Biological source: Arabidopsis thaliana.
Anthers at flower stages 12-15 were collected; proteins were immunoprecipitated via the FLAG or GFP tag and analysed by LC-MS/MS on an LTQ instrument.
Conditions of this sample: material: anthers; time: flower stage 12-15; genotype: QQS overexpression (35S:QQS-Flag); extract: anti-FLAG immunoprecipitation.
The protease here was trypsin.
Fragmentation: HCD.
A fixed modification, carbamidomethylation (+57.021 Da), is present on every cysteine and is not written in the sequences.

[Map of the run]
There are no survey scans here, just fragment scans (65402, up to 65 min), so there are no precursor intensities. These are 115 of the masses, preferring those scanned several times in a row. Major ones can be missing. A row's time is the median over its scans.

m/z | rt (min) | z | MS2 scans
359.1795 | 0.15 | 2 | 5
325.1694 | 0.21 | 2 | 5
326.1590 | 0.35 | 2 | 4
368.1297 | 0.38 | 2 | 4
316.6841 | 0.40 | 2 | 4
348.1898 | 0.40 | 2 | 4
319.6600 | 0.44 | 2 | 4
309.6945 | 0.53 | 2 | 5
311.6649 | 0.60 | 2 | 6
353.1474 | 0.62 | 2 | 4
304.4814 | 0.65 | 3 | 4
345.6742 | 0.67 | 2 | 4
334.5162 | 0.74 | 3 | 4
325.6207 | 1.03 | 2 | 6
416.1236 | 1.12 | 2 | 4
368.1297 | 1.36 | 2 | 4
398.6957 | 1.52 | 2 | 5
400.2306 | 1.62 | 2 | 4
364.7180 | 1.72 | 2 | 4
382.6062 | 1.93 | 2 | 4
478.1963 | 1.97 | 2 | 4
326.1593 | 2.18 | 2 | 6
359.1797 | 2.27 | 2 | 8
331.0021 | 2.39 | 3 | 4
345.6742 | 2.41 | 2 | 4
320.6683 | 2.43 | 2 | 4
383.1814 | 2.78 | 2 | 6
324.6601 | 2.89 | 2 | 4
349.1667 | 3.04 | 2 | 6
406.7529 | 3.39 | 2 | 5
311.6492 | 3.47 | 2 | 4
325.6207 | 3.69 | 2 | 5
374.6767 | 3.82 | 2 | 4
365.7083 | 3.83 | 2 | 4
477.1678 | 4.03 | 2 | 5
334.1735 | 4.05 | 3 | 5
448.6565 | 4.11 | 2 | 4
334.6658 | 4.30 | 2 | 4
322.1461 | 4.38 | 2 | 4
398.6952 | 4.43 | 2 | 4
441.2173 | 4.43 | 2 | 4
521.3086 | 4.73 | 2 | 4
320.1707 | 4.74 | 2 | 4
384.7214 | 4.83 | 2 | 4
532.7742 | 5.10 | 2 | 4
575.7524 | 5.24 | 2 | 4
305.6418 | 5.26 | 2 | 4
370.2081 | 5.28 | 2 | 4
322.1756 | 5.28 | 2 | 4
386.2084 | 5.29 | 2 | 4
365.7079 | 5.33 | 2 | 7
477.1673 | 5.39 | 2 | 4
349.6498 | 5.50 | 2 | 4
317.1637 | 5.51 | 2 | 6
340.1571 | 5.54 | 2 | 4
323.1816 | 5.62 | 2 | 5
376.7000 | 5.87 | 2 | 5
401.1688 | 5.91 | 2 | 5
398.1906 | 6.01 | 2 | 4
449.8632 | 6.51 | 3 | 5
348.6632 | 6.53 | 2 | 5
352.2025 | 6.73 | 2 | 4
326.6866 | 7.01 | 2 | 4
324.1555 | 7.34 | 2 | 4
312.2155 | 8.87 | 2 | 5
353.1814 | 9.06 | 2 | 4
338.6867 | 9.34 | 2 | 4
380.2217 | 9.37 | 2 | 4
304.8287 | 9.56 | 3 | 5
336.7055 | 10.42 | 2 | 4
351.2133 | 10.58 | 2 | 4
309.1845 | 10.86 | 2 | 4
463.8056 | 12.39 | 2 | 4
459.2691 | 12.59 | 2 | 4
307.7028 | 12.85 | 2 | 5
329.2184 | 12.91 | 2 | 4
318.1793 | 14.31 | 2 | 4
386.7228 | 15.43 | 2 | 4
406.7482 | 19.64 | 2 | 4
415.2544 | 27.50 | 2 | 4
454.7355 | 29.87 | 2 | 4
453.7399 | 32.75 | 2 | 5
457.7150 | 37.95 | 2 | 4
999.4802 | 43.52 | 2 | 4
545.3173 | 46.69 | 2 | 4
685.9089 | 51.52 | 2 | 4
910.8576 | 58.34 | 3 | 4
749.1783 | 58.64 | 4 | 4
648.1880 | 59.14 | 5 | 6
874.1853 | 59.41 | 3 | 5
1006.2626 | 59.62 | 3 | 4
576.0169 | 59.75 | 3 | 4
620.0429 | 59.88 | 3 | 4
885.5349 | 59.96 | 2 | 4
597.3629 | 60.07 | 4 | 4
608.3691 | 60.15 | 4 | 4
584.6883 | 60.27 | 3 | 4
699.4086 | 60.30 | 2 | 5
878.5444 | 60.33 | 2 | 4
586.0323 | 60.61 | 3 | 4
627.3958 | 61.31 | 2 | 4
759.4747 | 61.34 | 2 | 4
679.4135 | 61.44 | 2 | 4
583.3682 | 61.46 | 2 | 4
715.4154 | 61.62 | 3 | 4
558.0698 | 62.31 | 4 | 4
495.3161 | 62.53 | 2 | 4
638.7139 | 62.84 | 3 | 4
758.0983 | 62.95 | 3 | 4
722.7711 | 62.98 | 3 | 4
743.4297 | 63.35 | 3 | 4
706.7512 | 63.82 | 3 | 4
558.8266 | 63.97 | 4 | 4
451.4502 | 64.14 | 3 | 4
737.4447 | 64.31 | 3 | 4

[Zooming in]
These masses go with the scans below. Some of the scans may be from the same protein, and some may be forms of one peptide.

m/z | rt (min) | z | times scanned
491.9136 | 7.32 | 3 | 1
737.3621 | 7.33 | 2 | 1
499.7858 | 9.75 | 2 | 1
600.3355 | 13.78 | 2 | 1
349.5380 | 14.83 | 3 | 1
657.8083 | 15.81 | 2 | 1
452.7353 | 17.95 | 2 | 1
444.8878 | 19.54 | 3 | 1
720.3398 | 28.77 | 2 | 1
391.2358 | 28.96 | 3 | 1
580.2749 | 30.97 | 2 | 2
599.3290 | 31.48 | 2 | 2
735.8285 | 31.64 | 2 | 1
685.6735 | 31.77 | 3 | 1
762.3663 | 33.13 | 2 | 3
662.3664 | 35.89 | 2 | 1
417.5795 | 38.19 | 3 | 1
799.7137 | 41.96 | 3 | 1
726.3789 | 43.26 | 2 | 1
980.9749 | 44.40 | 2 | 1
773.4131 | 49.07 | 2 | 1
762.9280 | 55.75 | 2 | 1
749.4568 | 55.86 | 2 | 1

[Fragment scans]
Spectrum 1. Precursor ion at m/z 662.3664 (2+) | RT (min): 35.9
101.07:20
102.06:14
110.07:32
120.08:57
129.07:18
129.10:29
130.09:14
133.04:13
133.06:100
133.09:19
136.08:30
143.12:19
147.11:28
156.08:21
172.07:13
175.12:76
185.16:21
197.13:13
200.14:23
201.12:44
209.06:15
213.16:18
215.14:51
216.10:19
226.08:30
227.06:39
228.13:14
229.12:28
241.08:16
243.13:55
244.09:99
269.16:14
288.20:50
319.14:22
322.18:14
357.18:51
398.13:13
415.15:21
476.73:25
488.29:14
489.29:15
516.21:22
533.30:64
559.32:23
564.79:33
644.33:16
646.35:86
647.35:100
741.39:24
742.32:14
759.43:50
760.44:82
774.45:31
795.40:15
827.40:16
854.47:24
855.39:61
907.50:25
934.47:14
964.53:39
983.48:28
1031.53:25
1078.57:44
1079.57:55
Best match: IENIITQSGVIH, probability 0.80
Protein: SNF1-related protein kinase regulatory subunit gamma-1 (KING1, Q8LBB2), if the peptide is right
Annotation: [(101.07, "immonium Q"), (102.06, "immonium E"), (110.07, "immonium H"), (156.08, "y1"), (215.14, "a2"), (243.13, "b2"), (269.16, "y2"), (357.18, "b3"), (741.39, "y7"), (854.47, "y8")]

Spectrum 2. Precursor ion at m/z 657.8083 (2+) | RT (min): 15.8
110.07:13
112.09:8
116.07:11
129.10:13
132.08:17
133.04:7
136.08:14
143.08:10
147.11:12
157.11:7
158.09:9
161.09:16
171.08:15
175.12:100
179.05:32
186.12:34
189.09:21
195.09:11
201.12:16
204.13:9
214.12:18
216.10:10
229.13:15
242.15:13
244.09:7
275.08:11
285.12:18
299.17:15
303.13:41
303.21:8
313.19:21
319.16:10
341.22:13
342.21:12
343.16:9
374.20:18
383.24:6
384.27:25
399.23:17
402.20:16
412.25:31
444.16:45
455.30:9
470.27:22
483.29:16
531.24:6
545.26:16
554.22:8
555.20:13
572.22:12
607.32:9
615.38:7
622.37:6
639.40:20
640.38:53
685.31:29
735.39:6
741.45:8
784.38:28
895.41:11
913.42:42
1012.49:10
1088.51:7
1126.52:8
Best match: STNVEVIQHGAC, probability 0.99
Protein: 26S proteasome non-ATPase regulatory subunit 1 homolog A (RPN2A, O48844)
Annotation: [(110.07, "immonium H"), (133.04, "immonium C(cam)"), (161.09, "a2"), (171.08, "b2-H2O"), (179.05, "y1"), (189.09, "b2"), (285.12, "b3-H2O"), (303.13, "b3"), (341.22, "int(VIQ)"), (343.16, "y6++"), (374.20, "a4"), (402.20, "b4"), (444.16, "y4"), (531.24, "b5"), (555.20, "y5-NH3"), (572.22, "y5"), (685.31, "y6"), (784.38, "y7"), (895.41, "y8-H2O"), (913.42, "y8"), (1012.49, "y9"), (1126.52, "y10")]

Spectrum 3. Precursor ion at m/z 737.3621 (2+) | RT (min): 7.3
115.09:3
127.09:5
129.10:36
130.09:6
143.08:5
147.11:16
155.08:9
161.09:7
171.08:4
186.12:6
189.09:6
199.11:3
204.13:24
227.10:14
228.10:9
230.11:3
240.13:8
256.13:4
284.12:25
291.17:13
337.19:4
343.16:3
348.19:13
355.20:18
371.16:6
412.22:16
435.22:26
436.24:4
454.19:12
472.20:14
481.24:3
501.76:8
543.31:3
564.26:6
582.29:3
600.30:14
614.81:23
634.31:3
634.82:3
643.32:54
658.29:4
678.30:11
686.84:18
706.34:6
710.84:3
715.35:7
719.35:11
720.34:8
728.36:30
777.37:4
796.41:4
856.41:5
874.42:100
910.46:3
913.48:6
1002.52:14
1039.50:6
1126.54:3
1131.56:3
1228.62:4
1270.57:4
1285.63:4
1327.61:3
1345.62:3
Best match: TSGPEKPVNESGSGK, probability 0.99
Protein: 26S proteasome non-ATPase regulatory subunit 1 homolog A (RPN2A, O48844)
Annotation: [(127.09, "int(GP-CO)"), (129.10, "y1-H2O"), (130.09, "y1-NH3"), (147.11, "y1"), (155.08, "int(GP)"), (161.09, "a2"), (171.08, "b2-H2O"), (186.12, "y2-H2O"), (189.09, "b2"), (199.11, "int(PE-CO)"), (204.13, "y2"), (227.10, "int(PE)"), (228.10, "b3-H2O"), (284.12, "int(GPE)"), (291.17, "y3"), (337.19, "int(PEK-H2O)"), (343.16, "b4"), (348.19, "y4"), (355.20, "int(PEK)"), (371.16, "int(SGPE)"), (412.22, "int(GPEK)"), (435.22, "y5"), (454.19, "b5-H2O"), (472.20, "b5"), (501.76, "y10++"), (564.26, "y6"), (582.29, "b6-H2O"), (600.30, "b6"), (614.81, "y12++"), (634.31, "y13-H2O++"), (634.82, "y13-H2O++ isotope"), (643.32, "y13++"), (678.30, "y7"), (686.84, "y14++"), (728.36, "p-H2O++"), (777.37, "y8"), (796.41, "b8"), (856.41, "y9-H2O"), (874.42, "y9"), (910.46, "b9"), (1002.52, "y10"), (1039.50, "b10"), (1126.54, "b11"), (1131.56, "y11"), (1228.62, "y12"), (1285.63, "y13"), (1327.61, "b14")]

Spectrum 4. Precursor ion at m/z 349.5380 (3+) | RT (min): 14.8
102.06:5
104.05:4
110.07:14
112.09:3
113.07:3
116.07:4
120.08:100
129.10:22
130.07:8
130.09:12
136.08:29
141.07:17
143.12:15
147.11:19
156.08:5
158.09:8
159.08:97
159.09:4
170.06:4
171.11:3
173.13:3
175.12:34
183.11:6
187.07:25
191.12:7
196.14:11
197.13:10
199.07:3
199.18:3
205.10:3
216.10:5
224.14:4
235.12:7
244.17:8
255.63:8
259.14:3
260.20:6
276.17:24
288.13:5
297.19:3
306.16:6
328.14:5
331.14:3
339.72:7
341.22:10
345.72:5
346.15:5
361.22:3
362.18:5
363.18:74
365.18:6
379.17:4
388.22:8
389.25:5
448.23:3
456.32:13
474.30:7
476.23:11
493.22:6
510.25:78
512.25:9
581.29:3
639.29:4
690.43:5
Best match: LNEPHPVLK, probability 0.85
Protein: 26S proteasome non-ATPase regulatory subunit 1 homolog A (RPN2A, O48844)
Annotation: [(102.06, "immonium E"), (110.07, "immonium H"), (129.10, "y1-H2O"), (130.09, "y1-NH3"), (147.11, "y1"), (260.20, "y2"), (297.19, "y5++"), (345.72, "y6++"), (456.32, "y4"), (690.43, "y6")]

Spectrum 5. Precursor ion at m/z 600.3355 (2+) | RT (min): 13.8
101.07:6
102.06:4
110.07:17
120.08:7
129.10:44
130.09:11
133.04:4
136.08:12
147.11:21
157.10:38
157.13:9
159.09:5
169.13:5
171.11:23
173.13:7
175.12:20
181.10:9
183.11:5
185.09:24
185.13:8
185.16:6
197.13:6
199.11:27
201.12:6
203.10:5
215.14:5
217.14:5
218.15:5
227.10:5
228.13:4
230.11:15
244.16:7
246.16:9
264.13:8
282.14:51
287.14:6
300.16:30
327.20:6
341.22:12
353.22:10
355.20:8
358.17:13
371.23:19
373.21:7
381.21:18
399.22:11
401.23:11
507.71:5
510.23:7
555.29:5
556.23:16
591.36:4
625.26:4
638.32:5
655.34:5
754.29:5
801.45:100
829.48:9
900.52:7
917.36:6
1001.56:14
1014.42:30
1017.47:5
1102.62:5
Best match: PTTVPTANTAVK, probability 0.90
Protein: 26S proteasome non-ATPase regulatory subunit 1 homolog A (RPN2A, O48844)
Annotation: [(129.10, "y1-H2O"), (130.09, "y1-NH3"), (147.11, "y1"), (169.13, "int(VP-CO)"), (171.11, "a2"), (173.13, "int(TV-CO)"), (181.10, "b2-H2O"), (183.11, "int(TV-H2O)"), (185.09, "int(TT-H2O)"), (197.13, "int(VP)"), (199.11, "b2"), (201.12, "int(TV)"), (203.10, "int(TT)"), (282.14, "b3-H2O"), (287.14, "int(TAN)"), (300.16, "b3"), (358.17, "int(ANTA)"), (371.23, "a4"), (381.21, "b4-H2O"), (399.22, "b4"), (401.23, "y8++"), (801.45, "y8"), (900.52, "y9"), (1001.56, "y10"), (1102.62, "y11")]

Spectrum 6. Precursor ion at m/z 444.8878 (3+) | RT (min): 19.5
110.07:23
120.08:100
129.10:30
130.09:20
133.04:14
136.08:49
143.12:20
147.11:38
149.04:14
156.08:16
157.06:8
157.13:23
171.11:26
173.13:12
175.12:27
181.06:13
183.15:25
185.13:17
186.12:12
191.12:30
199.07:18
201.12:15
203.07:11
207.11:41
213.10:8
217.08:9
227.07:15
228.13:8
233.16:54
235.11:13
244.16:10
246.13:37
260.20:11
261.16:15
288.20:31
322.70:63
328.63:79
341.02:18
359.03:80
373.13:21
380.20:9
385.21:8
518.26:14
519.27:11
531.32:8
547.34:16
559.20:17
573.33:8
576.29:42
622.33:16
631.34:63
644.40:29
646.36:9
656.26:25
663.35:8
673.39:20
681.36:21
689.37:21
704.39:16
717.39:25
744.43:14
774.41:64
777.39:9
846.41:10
Best match: CINVSHSFVNR, probability 0.55
Protein: 26S proteasome non-ATPase regulatory subunit 1 homolog A (RPN2A, O48844), if the peptide is right
Annotation: [(110.07, "immonium H"), (120.08, "immonium F"), (133.04, "a1"), (175.12, "y1"), (246.13, "a2"), (380.20, "y6++"), (622.33, "y5"), (846.41, "y7")]

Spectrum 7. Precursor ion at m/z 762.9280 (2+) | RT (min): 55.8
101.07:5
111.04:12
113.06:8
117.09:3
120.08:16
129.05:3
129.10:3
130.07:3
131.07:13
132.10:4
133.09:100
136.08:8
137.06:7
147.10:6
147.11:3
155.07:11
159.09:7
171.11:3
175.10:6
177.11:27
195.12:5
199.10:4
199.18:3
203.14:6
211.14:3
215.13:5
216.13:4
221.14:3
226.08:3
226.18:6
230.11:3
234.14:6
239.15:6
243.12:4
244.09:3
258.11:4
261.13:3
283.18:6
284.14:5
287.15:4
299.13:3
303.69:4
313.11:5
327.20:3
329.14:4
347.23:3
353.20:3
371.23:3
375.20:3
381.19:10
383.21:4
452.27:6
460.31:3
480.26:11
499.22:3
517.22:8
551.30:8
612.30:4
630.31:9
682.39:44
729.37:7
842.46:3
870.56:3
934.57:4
Best match: ENSFLTM[Oxidation]LLLLSK, probability 0.90
Protein: SNF1-related protein kinase regulatory subunit gamma-1 (KING1, Q8LBB2)
Annotation: [(120.08, "immonium F"), (129.10, "y1-H2O"), (147.11, "y1"), (216.13, "y2-H2O"), (226.08, "b2-H2O"), (234.14, "y2"), (244.09, "b2"), (313.11, "b3-H2O"), (347.23, "y3"), (460.31, "y4"), (870.56, "y8-CH4SO"), (934.57, "y8")]

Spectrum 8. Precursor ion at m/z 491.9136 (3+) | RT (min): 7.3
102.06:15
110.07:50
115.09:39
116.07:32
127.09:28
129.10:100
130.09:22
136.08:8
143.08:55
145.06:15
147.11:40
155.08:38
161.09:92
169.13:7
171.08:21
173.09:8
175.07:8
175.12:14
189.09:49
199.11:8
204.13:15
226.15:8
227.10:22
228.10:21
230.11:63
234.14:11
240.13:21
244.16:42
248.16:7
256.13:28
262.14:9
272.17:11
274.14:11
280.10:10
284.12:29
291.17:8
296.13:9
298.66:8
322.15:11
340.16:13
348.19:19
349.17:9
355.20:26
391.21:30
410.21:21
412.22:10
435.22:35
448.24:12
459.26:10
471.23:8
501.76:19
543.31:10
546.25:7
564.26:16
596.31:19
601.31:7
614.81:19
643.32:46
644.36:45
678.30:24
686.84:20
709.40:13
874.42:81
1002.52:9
The same neutral mass as scan 3, at another charge and at about the same time. Recurring here: that scan's y6, y7, y9, y10, y10++, y12++, y13++ and y14++.
Best match: TSGPEKPVNESGSGK, probability 0.99
Protein: 26S proteasome non-ATPase regulatory subunit 1 homolog A (RPN2A, O48844)
Annotation: [(102.06, "immonium E"), (129.10, "y1-H2O"), (130.09, "y1-NH3"), (147.11, "y1"), (161.09, "a2"), (171.08, "b2-H2O"), (189.09, "b2"), (204.13, "y2"), (228.10, "b3-H2O"), (274.14, "y3-NH3"), (284.12, "int(GPE)"), (291.17, "y3"), (348.19, "y4"), (355.20, "int(PEK)"), (410.21, "y12+++"), (412.22, "int(GPEK)"), (435.22, "y5"), (501.76, "y10++"), (546.25, "y6-H2O"), (564.26, "y6"), (614.81, "y12++"), (643.32, "y13++"), (678.30, "y7"), (686.84, "y14++"), (874.42, "y9"), (1002.52, "y10")]

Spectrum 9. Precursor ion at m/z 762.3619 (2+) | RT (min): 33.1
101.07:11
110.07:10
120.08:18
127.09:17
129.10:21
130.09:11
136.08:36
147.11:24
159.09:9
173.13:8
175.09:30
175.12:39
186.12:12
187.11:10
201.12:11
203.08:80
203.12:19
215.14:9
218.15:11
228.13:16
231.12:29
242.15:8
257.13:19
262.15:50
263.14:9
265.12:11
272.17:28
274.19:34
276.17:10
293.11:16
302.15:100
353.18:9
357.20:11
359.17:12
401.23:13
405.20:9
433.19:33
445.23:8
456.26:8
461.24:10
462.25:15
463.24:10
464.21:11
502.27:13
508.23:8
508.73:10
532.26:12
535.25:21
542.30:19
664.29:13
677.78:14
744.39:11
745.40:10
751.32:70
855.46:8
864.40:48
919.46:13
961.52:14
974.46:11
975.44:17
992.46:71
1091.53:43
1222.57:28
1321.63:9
Best match: AMVMVQISEASDSR, probability 0.99
Protein: 26S proteasome non-ATPase regulatory subunit 1 homolog A (RPN2A, O48844) (or a close relative)
Annotation: [(101.07, "immonium Q"), (173.13, "int(IS-CO)"), (175.09, "a2"), (175.12, "y1"), (201.12, "int(IS)"), (203.08, "b2"), (228.13, "int(VQ)"), (231.12, "int(MV)"), (242.15, "int(QI)"), (262.15, "y2"), (302.15, "b3"), (359.17, "int(MVQ)"), (405.20, "a4"), (433.19, "b4"), (464.21, "y4"), (532.26, "b5"), (535.25, "y5"), (664.29, "y6"), (751.32, "y7"), (864.40, "y8"), (974.46, "y9-H2O"), (975.44, "y9-NH3"), (992.46, "y9"), (1091.53, "y10"), (1222.57, "y11"), (1321.63, "y12")]

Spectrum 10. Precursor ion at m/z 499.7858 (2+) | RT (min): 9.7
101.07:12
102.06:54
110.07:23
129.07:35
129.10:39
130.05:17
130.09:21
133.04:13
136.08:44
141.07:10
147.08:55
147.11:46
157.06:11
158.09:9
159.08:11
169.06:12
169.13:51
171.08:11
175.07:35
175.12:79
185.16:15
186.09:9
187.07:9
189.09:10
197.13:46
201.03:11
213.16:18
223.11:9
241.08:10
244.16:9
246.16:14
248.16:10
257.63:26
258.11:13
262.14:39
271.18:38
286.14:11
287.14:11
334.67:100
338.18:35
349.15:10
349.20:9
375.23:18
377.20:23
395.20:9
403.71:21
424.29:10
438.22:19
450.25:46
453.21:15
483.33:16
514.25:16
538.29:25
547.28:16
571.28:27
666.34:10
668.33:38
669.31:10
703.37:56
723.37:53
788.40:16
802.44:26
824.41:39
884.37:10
Best match: VPVGVGQNTK, probability 0.99
Protein: Glucose-1-phosphate adenylyltransferase large subunit 2, chloroplastic (APL2, P55230)
Annotation: [(101.07, "immonium Q"), (129.10, "y1-H2O"), (130.09, "y1-NH3"), (147.11, "y1"), (169.13, "a2"), (197.13, "b2"), (248.16, "y2"), (450.25, "y9++"), (547.28, "y5"), (703.37, "y7"), (802.44, "y8")]
Probably mixed in: SSTGQYLDK, 2+, precursor 499.74. Ions: b2 175.07, y2 262.14, y3 375.23, y4 538.29, y5 666.34, y6 723.37, y7 824.41

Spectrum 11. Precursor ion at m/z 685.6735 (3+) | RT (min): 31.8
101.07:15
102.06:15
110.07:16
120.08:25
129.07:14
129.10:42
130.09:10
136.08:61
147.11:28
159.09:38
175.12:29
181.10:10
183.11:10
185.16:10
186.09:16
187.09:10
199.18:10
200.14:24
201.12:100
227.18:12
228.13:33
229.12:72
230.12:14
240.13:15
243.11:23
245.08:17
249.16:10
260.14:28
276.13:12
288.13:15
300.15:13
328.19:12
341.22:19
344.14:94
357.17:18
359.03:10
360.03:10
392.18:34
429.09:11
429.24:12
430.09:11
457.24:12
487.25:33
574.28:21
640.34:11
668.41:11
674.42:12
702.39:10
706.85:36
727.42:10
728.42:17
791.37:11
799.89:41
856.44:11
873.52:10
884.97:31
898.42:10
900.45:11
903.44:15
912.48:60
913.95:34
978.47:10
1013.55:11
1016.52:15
Best match: VEDLWDEQKPQLSPNEK, probability 0.99
Protein: SNF1-related protein kinase regulatory subunit gamma-1 (KING1, Q8LBB2)
Annotation: [(101.07, "immonium Q"), (102.06, "immonium E"), (129.10, "y1-H2O"), (130.09, "y1-NH3"), (147.11, "y1"), (159.09, "immonium W"), (201.12, "a2"), (229.12, "b2"), (245.08, "int(ED)"), (344.14, "b3"), (487.25, "y4"), (574.28, "y5"), (706.85, "y12++"), (799.89, "y13++"), (856.44, "y14++"), (912.48, "y8"), (913.95, "y15++"), (978.47, "y16++")]

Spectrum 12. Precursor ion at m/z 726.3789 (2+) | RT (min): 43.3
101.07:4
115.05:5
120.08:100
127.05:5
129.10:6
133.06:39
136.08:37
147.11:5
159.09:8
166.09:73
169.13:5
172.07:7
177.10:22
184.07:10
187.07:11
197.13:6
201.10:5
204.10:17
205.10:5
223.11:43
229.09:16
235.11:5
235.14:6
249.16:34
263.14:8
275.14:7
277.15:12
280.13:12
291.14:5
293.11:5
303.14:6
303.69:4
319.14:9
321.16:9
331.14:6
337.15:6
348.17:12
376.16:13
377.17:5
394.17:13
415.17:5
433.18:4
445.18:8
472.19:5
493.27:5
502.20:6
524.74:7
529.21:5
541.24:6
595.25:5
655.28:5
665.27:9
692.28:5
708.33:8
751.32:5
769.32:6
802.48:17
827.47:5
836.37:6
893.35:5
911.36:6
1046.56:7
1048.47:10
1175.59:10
Best match: IYEDEPVLQAFK, probability 0.90
Protein: SNF1-related protein kinase regulatory subunit gamma-1 (KING1, Q8LBB2)
Annotation: [(101.07, "immonium Q"), (120.08, "immonium F"), (129.10, "y1-H2O"), (136.08, "immonium Y"), (147.11, "y1"), (249.16, "a2"), (277.15, "b2"), (493.27, "y4"), (802.48, "y7"), (1046.56, "y9"), (1175.59, "y10")]

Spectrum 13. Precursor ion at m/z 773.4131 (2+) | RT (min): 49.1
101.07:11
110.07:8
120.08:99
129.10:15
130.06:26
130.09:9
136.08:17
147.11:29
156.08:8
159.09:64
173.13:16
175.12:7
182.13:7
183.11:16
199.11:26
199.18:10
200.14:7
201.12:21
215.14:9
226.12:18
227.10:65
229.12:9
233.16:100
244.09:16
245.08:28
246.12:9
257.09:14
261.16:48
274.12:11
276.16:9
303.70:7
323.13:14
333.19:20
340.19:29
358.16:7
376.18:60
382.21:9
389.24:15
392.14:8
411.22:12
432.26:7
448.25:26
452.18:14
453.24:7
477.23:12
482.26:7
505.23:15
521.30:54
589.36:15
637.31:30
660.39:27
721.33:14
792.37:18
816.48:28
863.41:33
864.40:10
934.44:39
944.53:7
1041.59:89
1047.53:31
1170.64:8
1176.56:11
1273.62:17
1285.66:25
Best match: FLDEPQGVASILEK, probability 0.99
Protein: 26S proteasome non-ATPase regulatory subunit 1 homolog A (RPN2A, O48844) (or a close relative)
Annotation: [(101.07, "immonium Q"), (120.08, "immonium F"), (129.10, "y1-H2O"), (130.09, "y1-NH3"), (147.11, "y1"), (173.13, "int(SI-CO)"), (183.11, "int(SI-H2O)"), (199.11, "int(EP-CO)"), (201.12, "int(SI)"), (226.12, "int(PQ)"), (227.10, "int(EP)"), (229.12, "int(LD)"), (233.16, "a2"), (245.08, "int(DE)"), (261.16, "b2"), (276.16, "y2"), (358.16, "int(LDE)"), (376.18, "b3"), (382.21, "int(PQGV)"), (389.24, "y3"), (453.24, "int(PQGVA)"), (477.23, "a4"), (505.23, "b4"), (521.30, "y10++"), (589.36, "y5"), (660.39, "y6"), (816.48, "y8"), (944.53, "y9"), (1041.59, "y10"), (1170.64, "y11"), (1285.66, "y12")]

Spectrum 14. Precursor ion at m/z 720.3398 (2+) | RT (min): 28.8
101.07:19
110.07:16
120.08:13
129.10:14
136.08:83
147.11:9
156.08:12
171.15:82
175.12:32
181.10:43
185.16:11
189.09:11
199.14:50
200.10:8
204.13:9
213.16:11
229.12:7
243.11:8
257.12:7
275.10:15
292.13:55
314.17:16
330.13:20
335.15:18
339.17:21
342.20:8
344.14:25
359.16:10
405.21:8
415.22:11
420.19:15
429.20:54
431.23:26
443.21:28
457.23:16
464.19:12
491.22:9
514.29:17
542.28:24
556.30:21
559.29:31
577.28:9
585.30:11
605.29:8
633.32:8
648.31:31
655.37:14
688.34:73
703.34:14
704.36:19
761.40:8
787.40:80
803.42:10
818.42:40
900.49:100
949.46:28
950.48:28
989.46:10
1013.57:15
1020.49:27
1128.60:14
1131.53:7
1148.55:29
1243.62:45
Best match: YQQAMGIAIECR, probability 0.99
Protein: 26S proteasome non-ATPase regulatory subunit 1 homolog A (RPN2A, O48844) (or a close relative)
Annotation: [(101.07, "immonium Q"), (136.08, "immonium Y"), (175.12, "y1"), (275.10, "b2-NH3"), (292.13, "b2"), (314.17, "int(AIE)"), (335.15, "y2"), (420.19, "b3"), (464.19, "y3"), (491.22, "b4"), (577.28, "y4"), (648.31, "y5"), (761.40, "y6"), (818.42, "y7"), (949.46, "y8"), (1020.49, "y9"), (1131.53, "y10-NH3"), (1148.55, "y10")]

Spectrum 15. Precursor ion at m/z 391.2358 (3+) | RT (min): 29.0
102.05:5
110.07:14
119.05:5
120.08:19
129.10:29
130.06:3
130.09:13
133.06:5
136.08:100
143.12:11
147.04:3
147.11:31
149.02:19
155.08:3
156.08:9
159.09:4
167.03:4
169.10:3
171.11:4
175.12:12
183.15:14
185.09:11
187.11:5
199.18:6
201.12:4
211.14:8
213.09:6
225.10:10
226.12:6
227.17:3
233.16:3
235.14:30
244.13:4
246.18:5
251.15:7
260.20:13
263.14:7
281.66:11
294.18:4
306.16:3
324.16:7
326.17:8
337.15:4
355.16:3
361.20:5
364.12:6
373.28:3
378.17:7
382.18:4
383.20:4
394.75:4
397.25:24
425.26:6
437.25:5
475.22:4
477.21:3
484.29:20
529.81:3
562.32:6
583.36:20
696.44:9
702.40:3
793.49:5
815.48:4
Best match: LDKLEEAIIK, probability 0.90
Protein: 26S proteasome non-ATPase regulatory subunit 1 homolog A (RPN2A, O48844) (or a close relative)
Annotation: [(102.05, "immonium E"), (129.10, "y1-H2O"), (130.09, "y1-NH3"), (147.11, "y1"), (201.12, "a2"), (260.20, "y2"), (373.28, "y3"), (529.81, "y9++"), (702.40, "y6"), (815.48, "y7")]
Probably mixed in: YVDPLVSHLK, 3+, precursor 390.89. Ions: b2 263.14, b3 378.17, b4 475.22, y4 484.29, y5 583.36, y6 696.44, y7 793.49

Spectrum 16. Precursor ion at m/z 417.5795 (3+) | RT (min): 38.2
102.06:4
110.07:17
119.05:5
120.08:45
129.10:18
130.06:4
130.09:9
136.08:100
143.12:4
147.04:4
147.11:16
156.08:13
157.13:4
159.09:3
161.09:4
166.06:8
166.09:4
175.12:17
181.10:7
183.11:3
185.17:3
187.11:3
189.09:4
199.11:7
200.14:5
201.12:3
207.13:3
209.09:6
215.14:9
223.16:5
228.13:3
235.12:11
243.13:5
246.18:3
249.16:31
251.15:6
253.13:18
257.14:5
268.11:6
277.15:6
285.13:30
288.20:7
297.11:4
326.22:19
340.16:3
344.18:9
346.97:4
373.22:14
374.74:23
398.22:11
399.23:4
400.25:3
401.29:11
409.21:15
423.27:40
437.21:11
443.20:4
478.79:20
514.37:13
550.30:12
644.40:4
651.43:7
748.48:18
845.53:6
Best match: YLEPPHIILR, probability 0.99
Protein: Methylthioribose kinase (MTK, Q9C6D2)
Annotation: [(102.06, "immonium E"), (110.07, "immonium H"), (136.08, "immonium Y"), (175.12, "y1"), (215.14, "int(LE-CO)"), (223.16, "int(HI-CO)"), (235.12, "int(PH)"), (243.13, "int(LE)"), (249.16, "a2"), (251.15, "int(HI)"), (277.15, "b2"), (288.20, "y2"), (326.22, "y5++"), (374.74, "y6++"), (401.29, "y3"), (423.27, "y7++"), (478.79, "y8-H2O++"), (514.37, "y4"), (651.43, "y5"), (748.48, "y6"), (845.53, "y7")]

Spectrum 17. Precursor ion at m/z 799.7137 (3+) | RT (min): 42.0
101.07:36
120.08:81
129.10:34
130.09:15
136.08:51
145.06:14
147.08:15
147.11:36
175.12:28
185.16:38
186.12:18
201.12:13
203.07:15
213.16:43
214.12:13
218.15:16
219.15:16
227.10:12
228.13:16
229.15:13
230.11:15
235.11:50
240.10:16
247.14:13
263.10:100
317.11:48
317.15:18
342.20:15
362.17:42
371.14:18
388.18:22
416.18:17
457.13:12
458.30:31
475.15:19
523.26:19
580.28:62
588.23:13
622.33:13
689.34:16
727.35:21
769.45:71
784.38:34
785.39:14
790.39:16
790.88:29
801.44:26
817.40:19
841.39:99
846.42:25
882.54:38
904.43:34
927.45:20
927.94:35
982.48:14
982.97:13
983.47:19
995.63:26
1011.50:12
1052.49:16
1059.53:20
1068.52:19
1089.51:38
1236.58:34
Best match: SDNVQGTLSYCINVSHSFVNR, probability 0.90
Protein: 26S proteasome non-ATPase regulatory subunit 1 homolog A (RPN2A, O48844)
Annotation: [(101.07, "immonium Q"), (120.08, "immonium F"), (136.08, "immonium Y"), (175.12, "y1"), (203.07, "b2"), (317.11, "b3"), (388.18, "a4"), (416.18, "b4"), (622.33, "y5"), (846.42, "y7"), (927.45, "y16++"), (982.48, "y17-H2O++"), (982.97, "y17-NH3++"), (983.47, "y17-NH3++ isotope"), (1059.53, "y9")]

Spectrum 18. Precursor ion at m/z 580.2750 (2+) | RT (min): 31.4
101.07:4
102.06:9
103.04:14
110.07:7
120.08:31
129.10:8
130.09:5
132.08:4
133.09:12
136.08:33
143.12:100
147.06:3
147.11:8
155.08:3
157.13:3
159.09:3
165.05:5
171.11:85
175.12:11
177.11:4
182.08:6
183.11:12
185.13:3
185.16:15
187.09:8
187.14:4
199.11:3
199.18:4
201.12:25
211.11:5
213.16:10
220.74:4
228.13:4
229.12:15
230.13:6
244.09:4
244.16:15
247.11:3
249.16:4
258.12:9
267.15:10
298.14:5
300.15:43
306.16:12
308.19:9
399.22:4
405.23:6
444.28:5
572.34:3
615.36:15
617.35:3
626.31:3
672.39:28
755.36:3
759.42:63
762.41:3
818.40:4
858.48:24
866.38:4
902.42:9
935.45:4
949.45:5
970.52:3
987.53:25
Best match: AWFEYTSGAK, probability 0.90
Protein: Uncharacterized protein (C24_LOCUS5509, A0A5S9WTI5)
Annotation: [(102.06, "immonium E"), (120.08, "immonium F"), (129.10, "y1-H2O"), (130.09, "y1-NH3"), (136.08, "immonium Y"), (147.11, "y1"), (159.09, "immonium W"), (201.12, "y2-NH3"), (230.13, "a2"), (258.12, "b2"), (626.31, "y6"), (755.36, "y7"), (902.42, "y8")]

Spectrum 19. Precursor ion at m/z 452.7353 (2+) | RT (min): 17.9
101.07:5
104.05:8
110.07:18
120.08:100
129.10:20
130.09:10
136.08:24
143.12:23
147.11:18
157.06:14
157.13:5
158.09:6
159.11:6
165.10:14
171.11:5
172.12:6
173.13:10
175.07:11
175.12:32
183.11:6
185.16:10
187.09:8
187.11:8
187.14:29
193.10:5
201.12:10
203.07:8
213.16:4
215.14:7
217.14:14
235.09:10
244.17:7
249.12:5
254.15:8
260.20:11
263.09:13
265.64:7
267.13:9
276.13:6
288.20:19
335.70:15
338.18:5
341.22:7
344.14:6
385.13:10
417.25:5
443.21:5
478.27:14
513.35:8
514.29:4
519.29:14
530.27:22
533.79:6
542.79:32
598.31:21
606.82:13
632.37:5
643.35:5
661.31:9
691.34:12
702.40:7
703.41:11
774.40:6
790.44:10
Best match: SDDDLVIK, probability 0.90
Protein: Methylthioribose kinase (MTK, Q9C6D2)
Annotation: [(129.10, "y1-H2O"), (130.09, "y1-NH3"), (147.11, "y1"), (175.07, "a2"), (203.07, "b2"), (260.20, "y2"), (702.40, "y6")]

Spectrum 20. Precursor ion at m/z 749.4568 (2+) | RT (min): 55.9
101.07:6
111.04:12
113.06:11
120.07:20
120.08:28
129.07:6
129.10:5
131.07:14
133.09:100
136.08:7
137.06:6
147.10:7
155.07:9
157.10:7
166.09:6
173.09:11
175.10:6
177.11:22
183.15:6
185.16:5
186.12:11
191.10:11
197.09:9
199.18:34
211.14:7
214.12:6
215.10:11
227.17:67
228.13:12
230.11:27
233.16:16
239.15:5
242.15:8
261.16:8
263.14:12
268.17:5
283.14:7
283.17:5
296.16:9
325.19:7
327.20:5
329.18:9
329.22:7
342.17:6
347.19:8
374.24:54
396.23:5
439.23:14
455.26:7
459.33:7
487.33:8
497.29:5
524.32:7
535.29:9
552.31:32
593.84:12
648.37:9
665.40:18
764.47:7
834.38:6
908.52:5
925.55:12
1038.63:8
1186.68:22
Best match: LIFIPINNIIVGAT, probability 0.99
Protein: Protein transport protein Sec61 subunit gamma-1 (SEC61G1, P0DI74)
Annotation: [(120.07, "y1"), (120.08, "immonium F"), (173.09, "y2-H2O"), (191.10, "y2"), (199.18, "a2"), (227.17, "b2"), (228.13, "int(VGA)"), (230.11, "y3-H2O"), (325.19, "int(PIN)"), (329.18, "y4-H2O"), (342.17, "int(INN)"), (347.19, "y4"), (374.24, "b3"), (439.23, "int(PINN)"), (455.26, "int(INNI)"), (459.33, "a4"), (487.33, "b4"), (552.31, "int(PINNI)"), (665.40, "int(PINNII)"), (908.52, "b8-NH3"), (925.55, "b8"), (1038.63, "b9")]

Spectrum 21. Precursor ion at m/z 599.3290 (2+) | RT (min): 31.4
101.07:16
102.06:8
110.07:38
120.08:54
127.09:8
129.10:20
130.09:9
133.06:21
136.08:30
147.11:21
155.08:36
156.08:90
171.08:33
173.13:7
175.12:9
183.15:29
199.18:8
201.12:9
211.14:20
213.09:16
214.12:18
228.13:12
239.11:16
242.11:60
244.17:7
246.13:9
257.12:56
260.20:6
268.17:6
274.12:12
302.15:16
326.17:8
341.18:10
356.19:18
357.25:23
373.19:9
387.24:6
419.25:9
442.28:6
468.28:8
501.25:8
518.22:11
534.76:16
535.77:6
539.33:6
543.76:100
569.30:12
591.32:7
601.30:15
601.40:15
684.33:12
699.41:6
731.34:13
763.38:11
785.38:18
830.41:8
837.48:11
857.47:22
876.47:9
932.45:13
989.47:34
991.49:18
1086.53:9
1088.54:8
Best match: [Acetyl]-AGAVSAVDQPLK, probability 0.99
Protein: DNA damage-repair/toleration protein DRT102 (DRT102, Q05212)
Annotation: [(101.07, "immonium Q"), (129.10, "y1-H2O"), (130.09, "y1-NH3"), (147.11, "y1"), (171.08, "b2"), (214.12, "a3"), (242.11, "b3"), (260.20, "y2"), (341.18, "b4"), (357.25, "y3"), (468.28, "y4-NH3"), (699.41, "y6"), (857.47, "y8")]

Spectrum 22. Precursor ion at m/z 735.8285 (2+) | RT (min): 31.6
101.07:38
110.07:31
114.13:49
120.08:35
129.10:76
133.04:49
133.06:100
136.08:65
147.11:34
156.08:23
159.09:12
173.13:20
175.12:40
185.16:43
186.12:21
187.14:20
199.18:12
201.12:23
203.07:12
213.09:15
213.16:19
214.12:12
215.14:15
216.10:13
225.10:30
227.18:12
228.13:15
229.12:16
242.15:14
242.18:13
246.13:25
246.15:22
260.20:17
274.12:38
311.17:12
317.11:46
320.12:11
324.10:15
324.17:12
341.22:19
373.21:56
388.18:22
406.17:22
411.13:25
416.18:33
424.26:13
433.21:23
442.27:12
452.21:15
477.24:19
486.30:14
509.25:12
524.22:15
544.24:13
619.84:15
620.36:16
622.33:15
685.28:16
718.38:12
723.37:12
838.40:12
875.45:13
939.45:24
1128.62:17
Relative to scan 17, the neutral mass is about 926.48 Da lighter. Shared peaks include scan 17's b2, b3 and b4. Shifted by that mass: scan 17's y9 to 133.06 (y1 here).
Best match: SDNVQGTLSYCIN, probability 0.99
Protein: 26S proteasome non-ATPase regulatory subunit 1 homolog A (RPN2A, O48844)
Annotation: [(101.07, "immonium Q"), (133.04, "immonium C(cam)"), (133.06, "y1"), (136.08, "immonium Y"), (203.07, "b2"), (228.13, "y2-H2O"), (229.12, "y2-NH3"), (246.15, "y2"), (317.11, "b3"), (388.18, "a4"), (406.17, "y3"), (411.13, "int(SYC)"), (416.18, "b4"), (524.22, "int(LSYC)"), (544.24, "b5"), (685.28, "b7-NH3")]

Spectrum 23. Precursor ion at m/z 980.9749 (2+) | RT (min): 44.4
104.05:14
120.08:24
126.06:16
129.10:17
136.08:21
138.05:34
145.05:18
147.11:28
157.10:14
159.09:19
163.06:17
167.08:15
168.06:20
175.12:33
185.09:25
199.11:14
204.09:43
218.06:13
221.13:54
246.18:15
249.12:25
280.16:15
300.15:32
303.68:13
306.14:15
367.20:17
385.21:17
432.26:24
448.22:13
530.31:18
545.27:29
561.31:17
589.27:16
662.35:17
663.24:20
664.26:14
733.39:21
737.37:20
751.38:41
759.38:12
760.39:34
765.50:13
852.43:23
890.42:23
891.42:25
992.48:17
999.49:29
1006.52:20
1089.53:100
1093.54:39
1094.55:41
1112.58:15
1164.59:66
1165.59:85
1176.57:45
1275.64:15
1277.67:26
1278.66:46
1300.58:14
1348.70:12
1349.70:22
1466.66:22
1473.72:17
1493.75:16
Best match: ADLVDGDYLFTPAGDVHR, probability 0.90
Protein: DNA damage-repair/toleration protein DRT102 (DRT102, Q05212)
Annotation: [(120.08, "immonium F"), (136.08, "immonium Y"), (175.12, "y1"), (300.15, "b3"), (751.38, "y7"), (852.43, "y8"), (999.49, "y9"), (1112.58, "y10"), (1275.64, "y11")]

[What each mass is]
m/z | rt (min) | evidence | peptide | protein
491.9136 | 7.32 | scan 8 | TSGPEKPVNESGSGK | RPN2A
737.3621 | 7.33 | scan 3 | TSGPEKPVNESGSGK | RPN2A
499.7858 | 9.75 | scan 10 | VPVGVGQNTK | APL2
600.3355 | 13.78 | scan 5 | PTTVPTANTAVK | RPN2A
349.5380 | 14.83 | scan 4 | LNEPHPVLK | RPN2A
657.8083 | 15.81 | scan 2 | STNVEVIQHGAC | RPN2A
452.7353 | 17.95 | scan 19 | SDDDLVIK | MTK
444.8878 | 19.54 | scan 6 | CINVSHSFVNR (uncertain) | RPN2A, if the peptide is right
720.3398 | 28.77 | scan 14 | YQQAMGIAIECR | RPN2A (or a close relative)
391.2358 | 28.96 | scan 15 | LDKLEEAIIK | RPN2A (or a close relative)
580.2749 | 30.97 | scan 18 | AWFEYTSGAK | Uncharacterized protein (A0A5S9WTI5)
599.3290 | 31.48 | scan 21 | [Acetyl]-AGAVSAVDQPLK | DRT102
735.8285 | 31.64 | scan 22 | SDNVQGTLSYCIN | RPN2A
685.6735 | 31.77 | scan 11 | VEDLWDEQKPQLSPNEK | KING1
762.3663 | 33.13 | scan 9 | AMVMVQISEASDSR | RPN2A (or a close relative)
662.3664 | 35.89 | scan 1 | IENIITQSGVIH (uncertain) | KING1, if the peptide is right
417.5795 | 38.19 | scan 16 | YLEPPHIILR | MTK
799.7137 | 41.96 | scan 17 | SDNVQGTLSYCINVSHSFVNR | RPN2A
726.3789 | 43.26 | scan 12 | IYEDEPVLQAFK | KING1
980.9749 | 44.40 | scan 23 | ADLVDGDYLFTPAGDVHR | DRT102
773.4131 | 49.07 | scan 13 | FLDEPQGVASILEK | RPN2A (or a close relative)
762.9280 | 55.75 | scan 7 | ENSFLTM[Oxidation]LLLLSK | KING1
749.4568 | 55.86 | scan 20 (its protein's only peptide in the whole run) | LIFIPINNIIVGAT | SEC61G1 (rests on one peptide)

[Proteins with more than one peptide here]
- Scans 2, 3, 4, 5, 8, 9, 13, 14, 15, 17 and 22: 10 peptides of 26S proteasome non-ATPase regulatory subunit 1 homolog A (RPN2A, O48844). These scans cover residues 16-24, 151-162, 164-194, 226-239, 478-489, 702-715, 826-837 and 866-880 of its 1004 residues. 4 of the peptides could also come from a close relative. Scan 6 may belong here too.
- Scans 7, 11 and 12: 3 peptides of SNF1-related protein kinase regulatory subunit gamma-1 (KING1, Q8LBB2). These scans cover residues 32-48, 197-209 and 271-282 of its 424 residues. Scan 1 may belong here too.
- Scans 16 and 19: 2 peptides of Methylthioribose kinase (MTK, Q9C6D2). These scans cover residues 33-40 and 118-127 of its 420 residues.
- Scans 21 and 23: 2 peptides of DNA damage-repair/toleration protein DRT102 (DRT102, Q05212). These scans cover residues 2-13 and 257-274 of its 310 residues.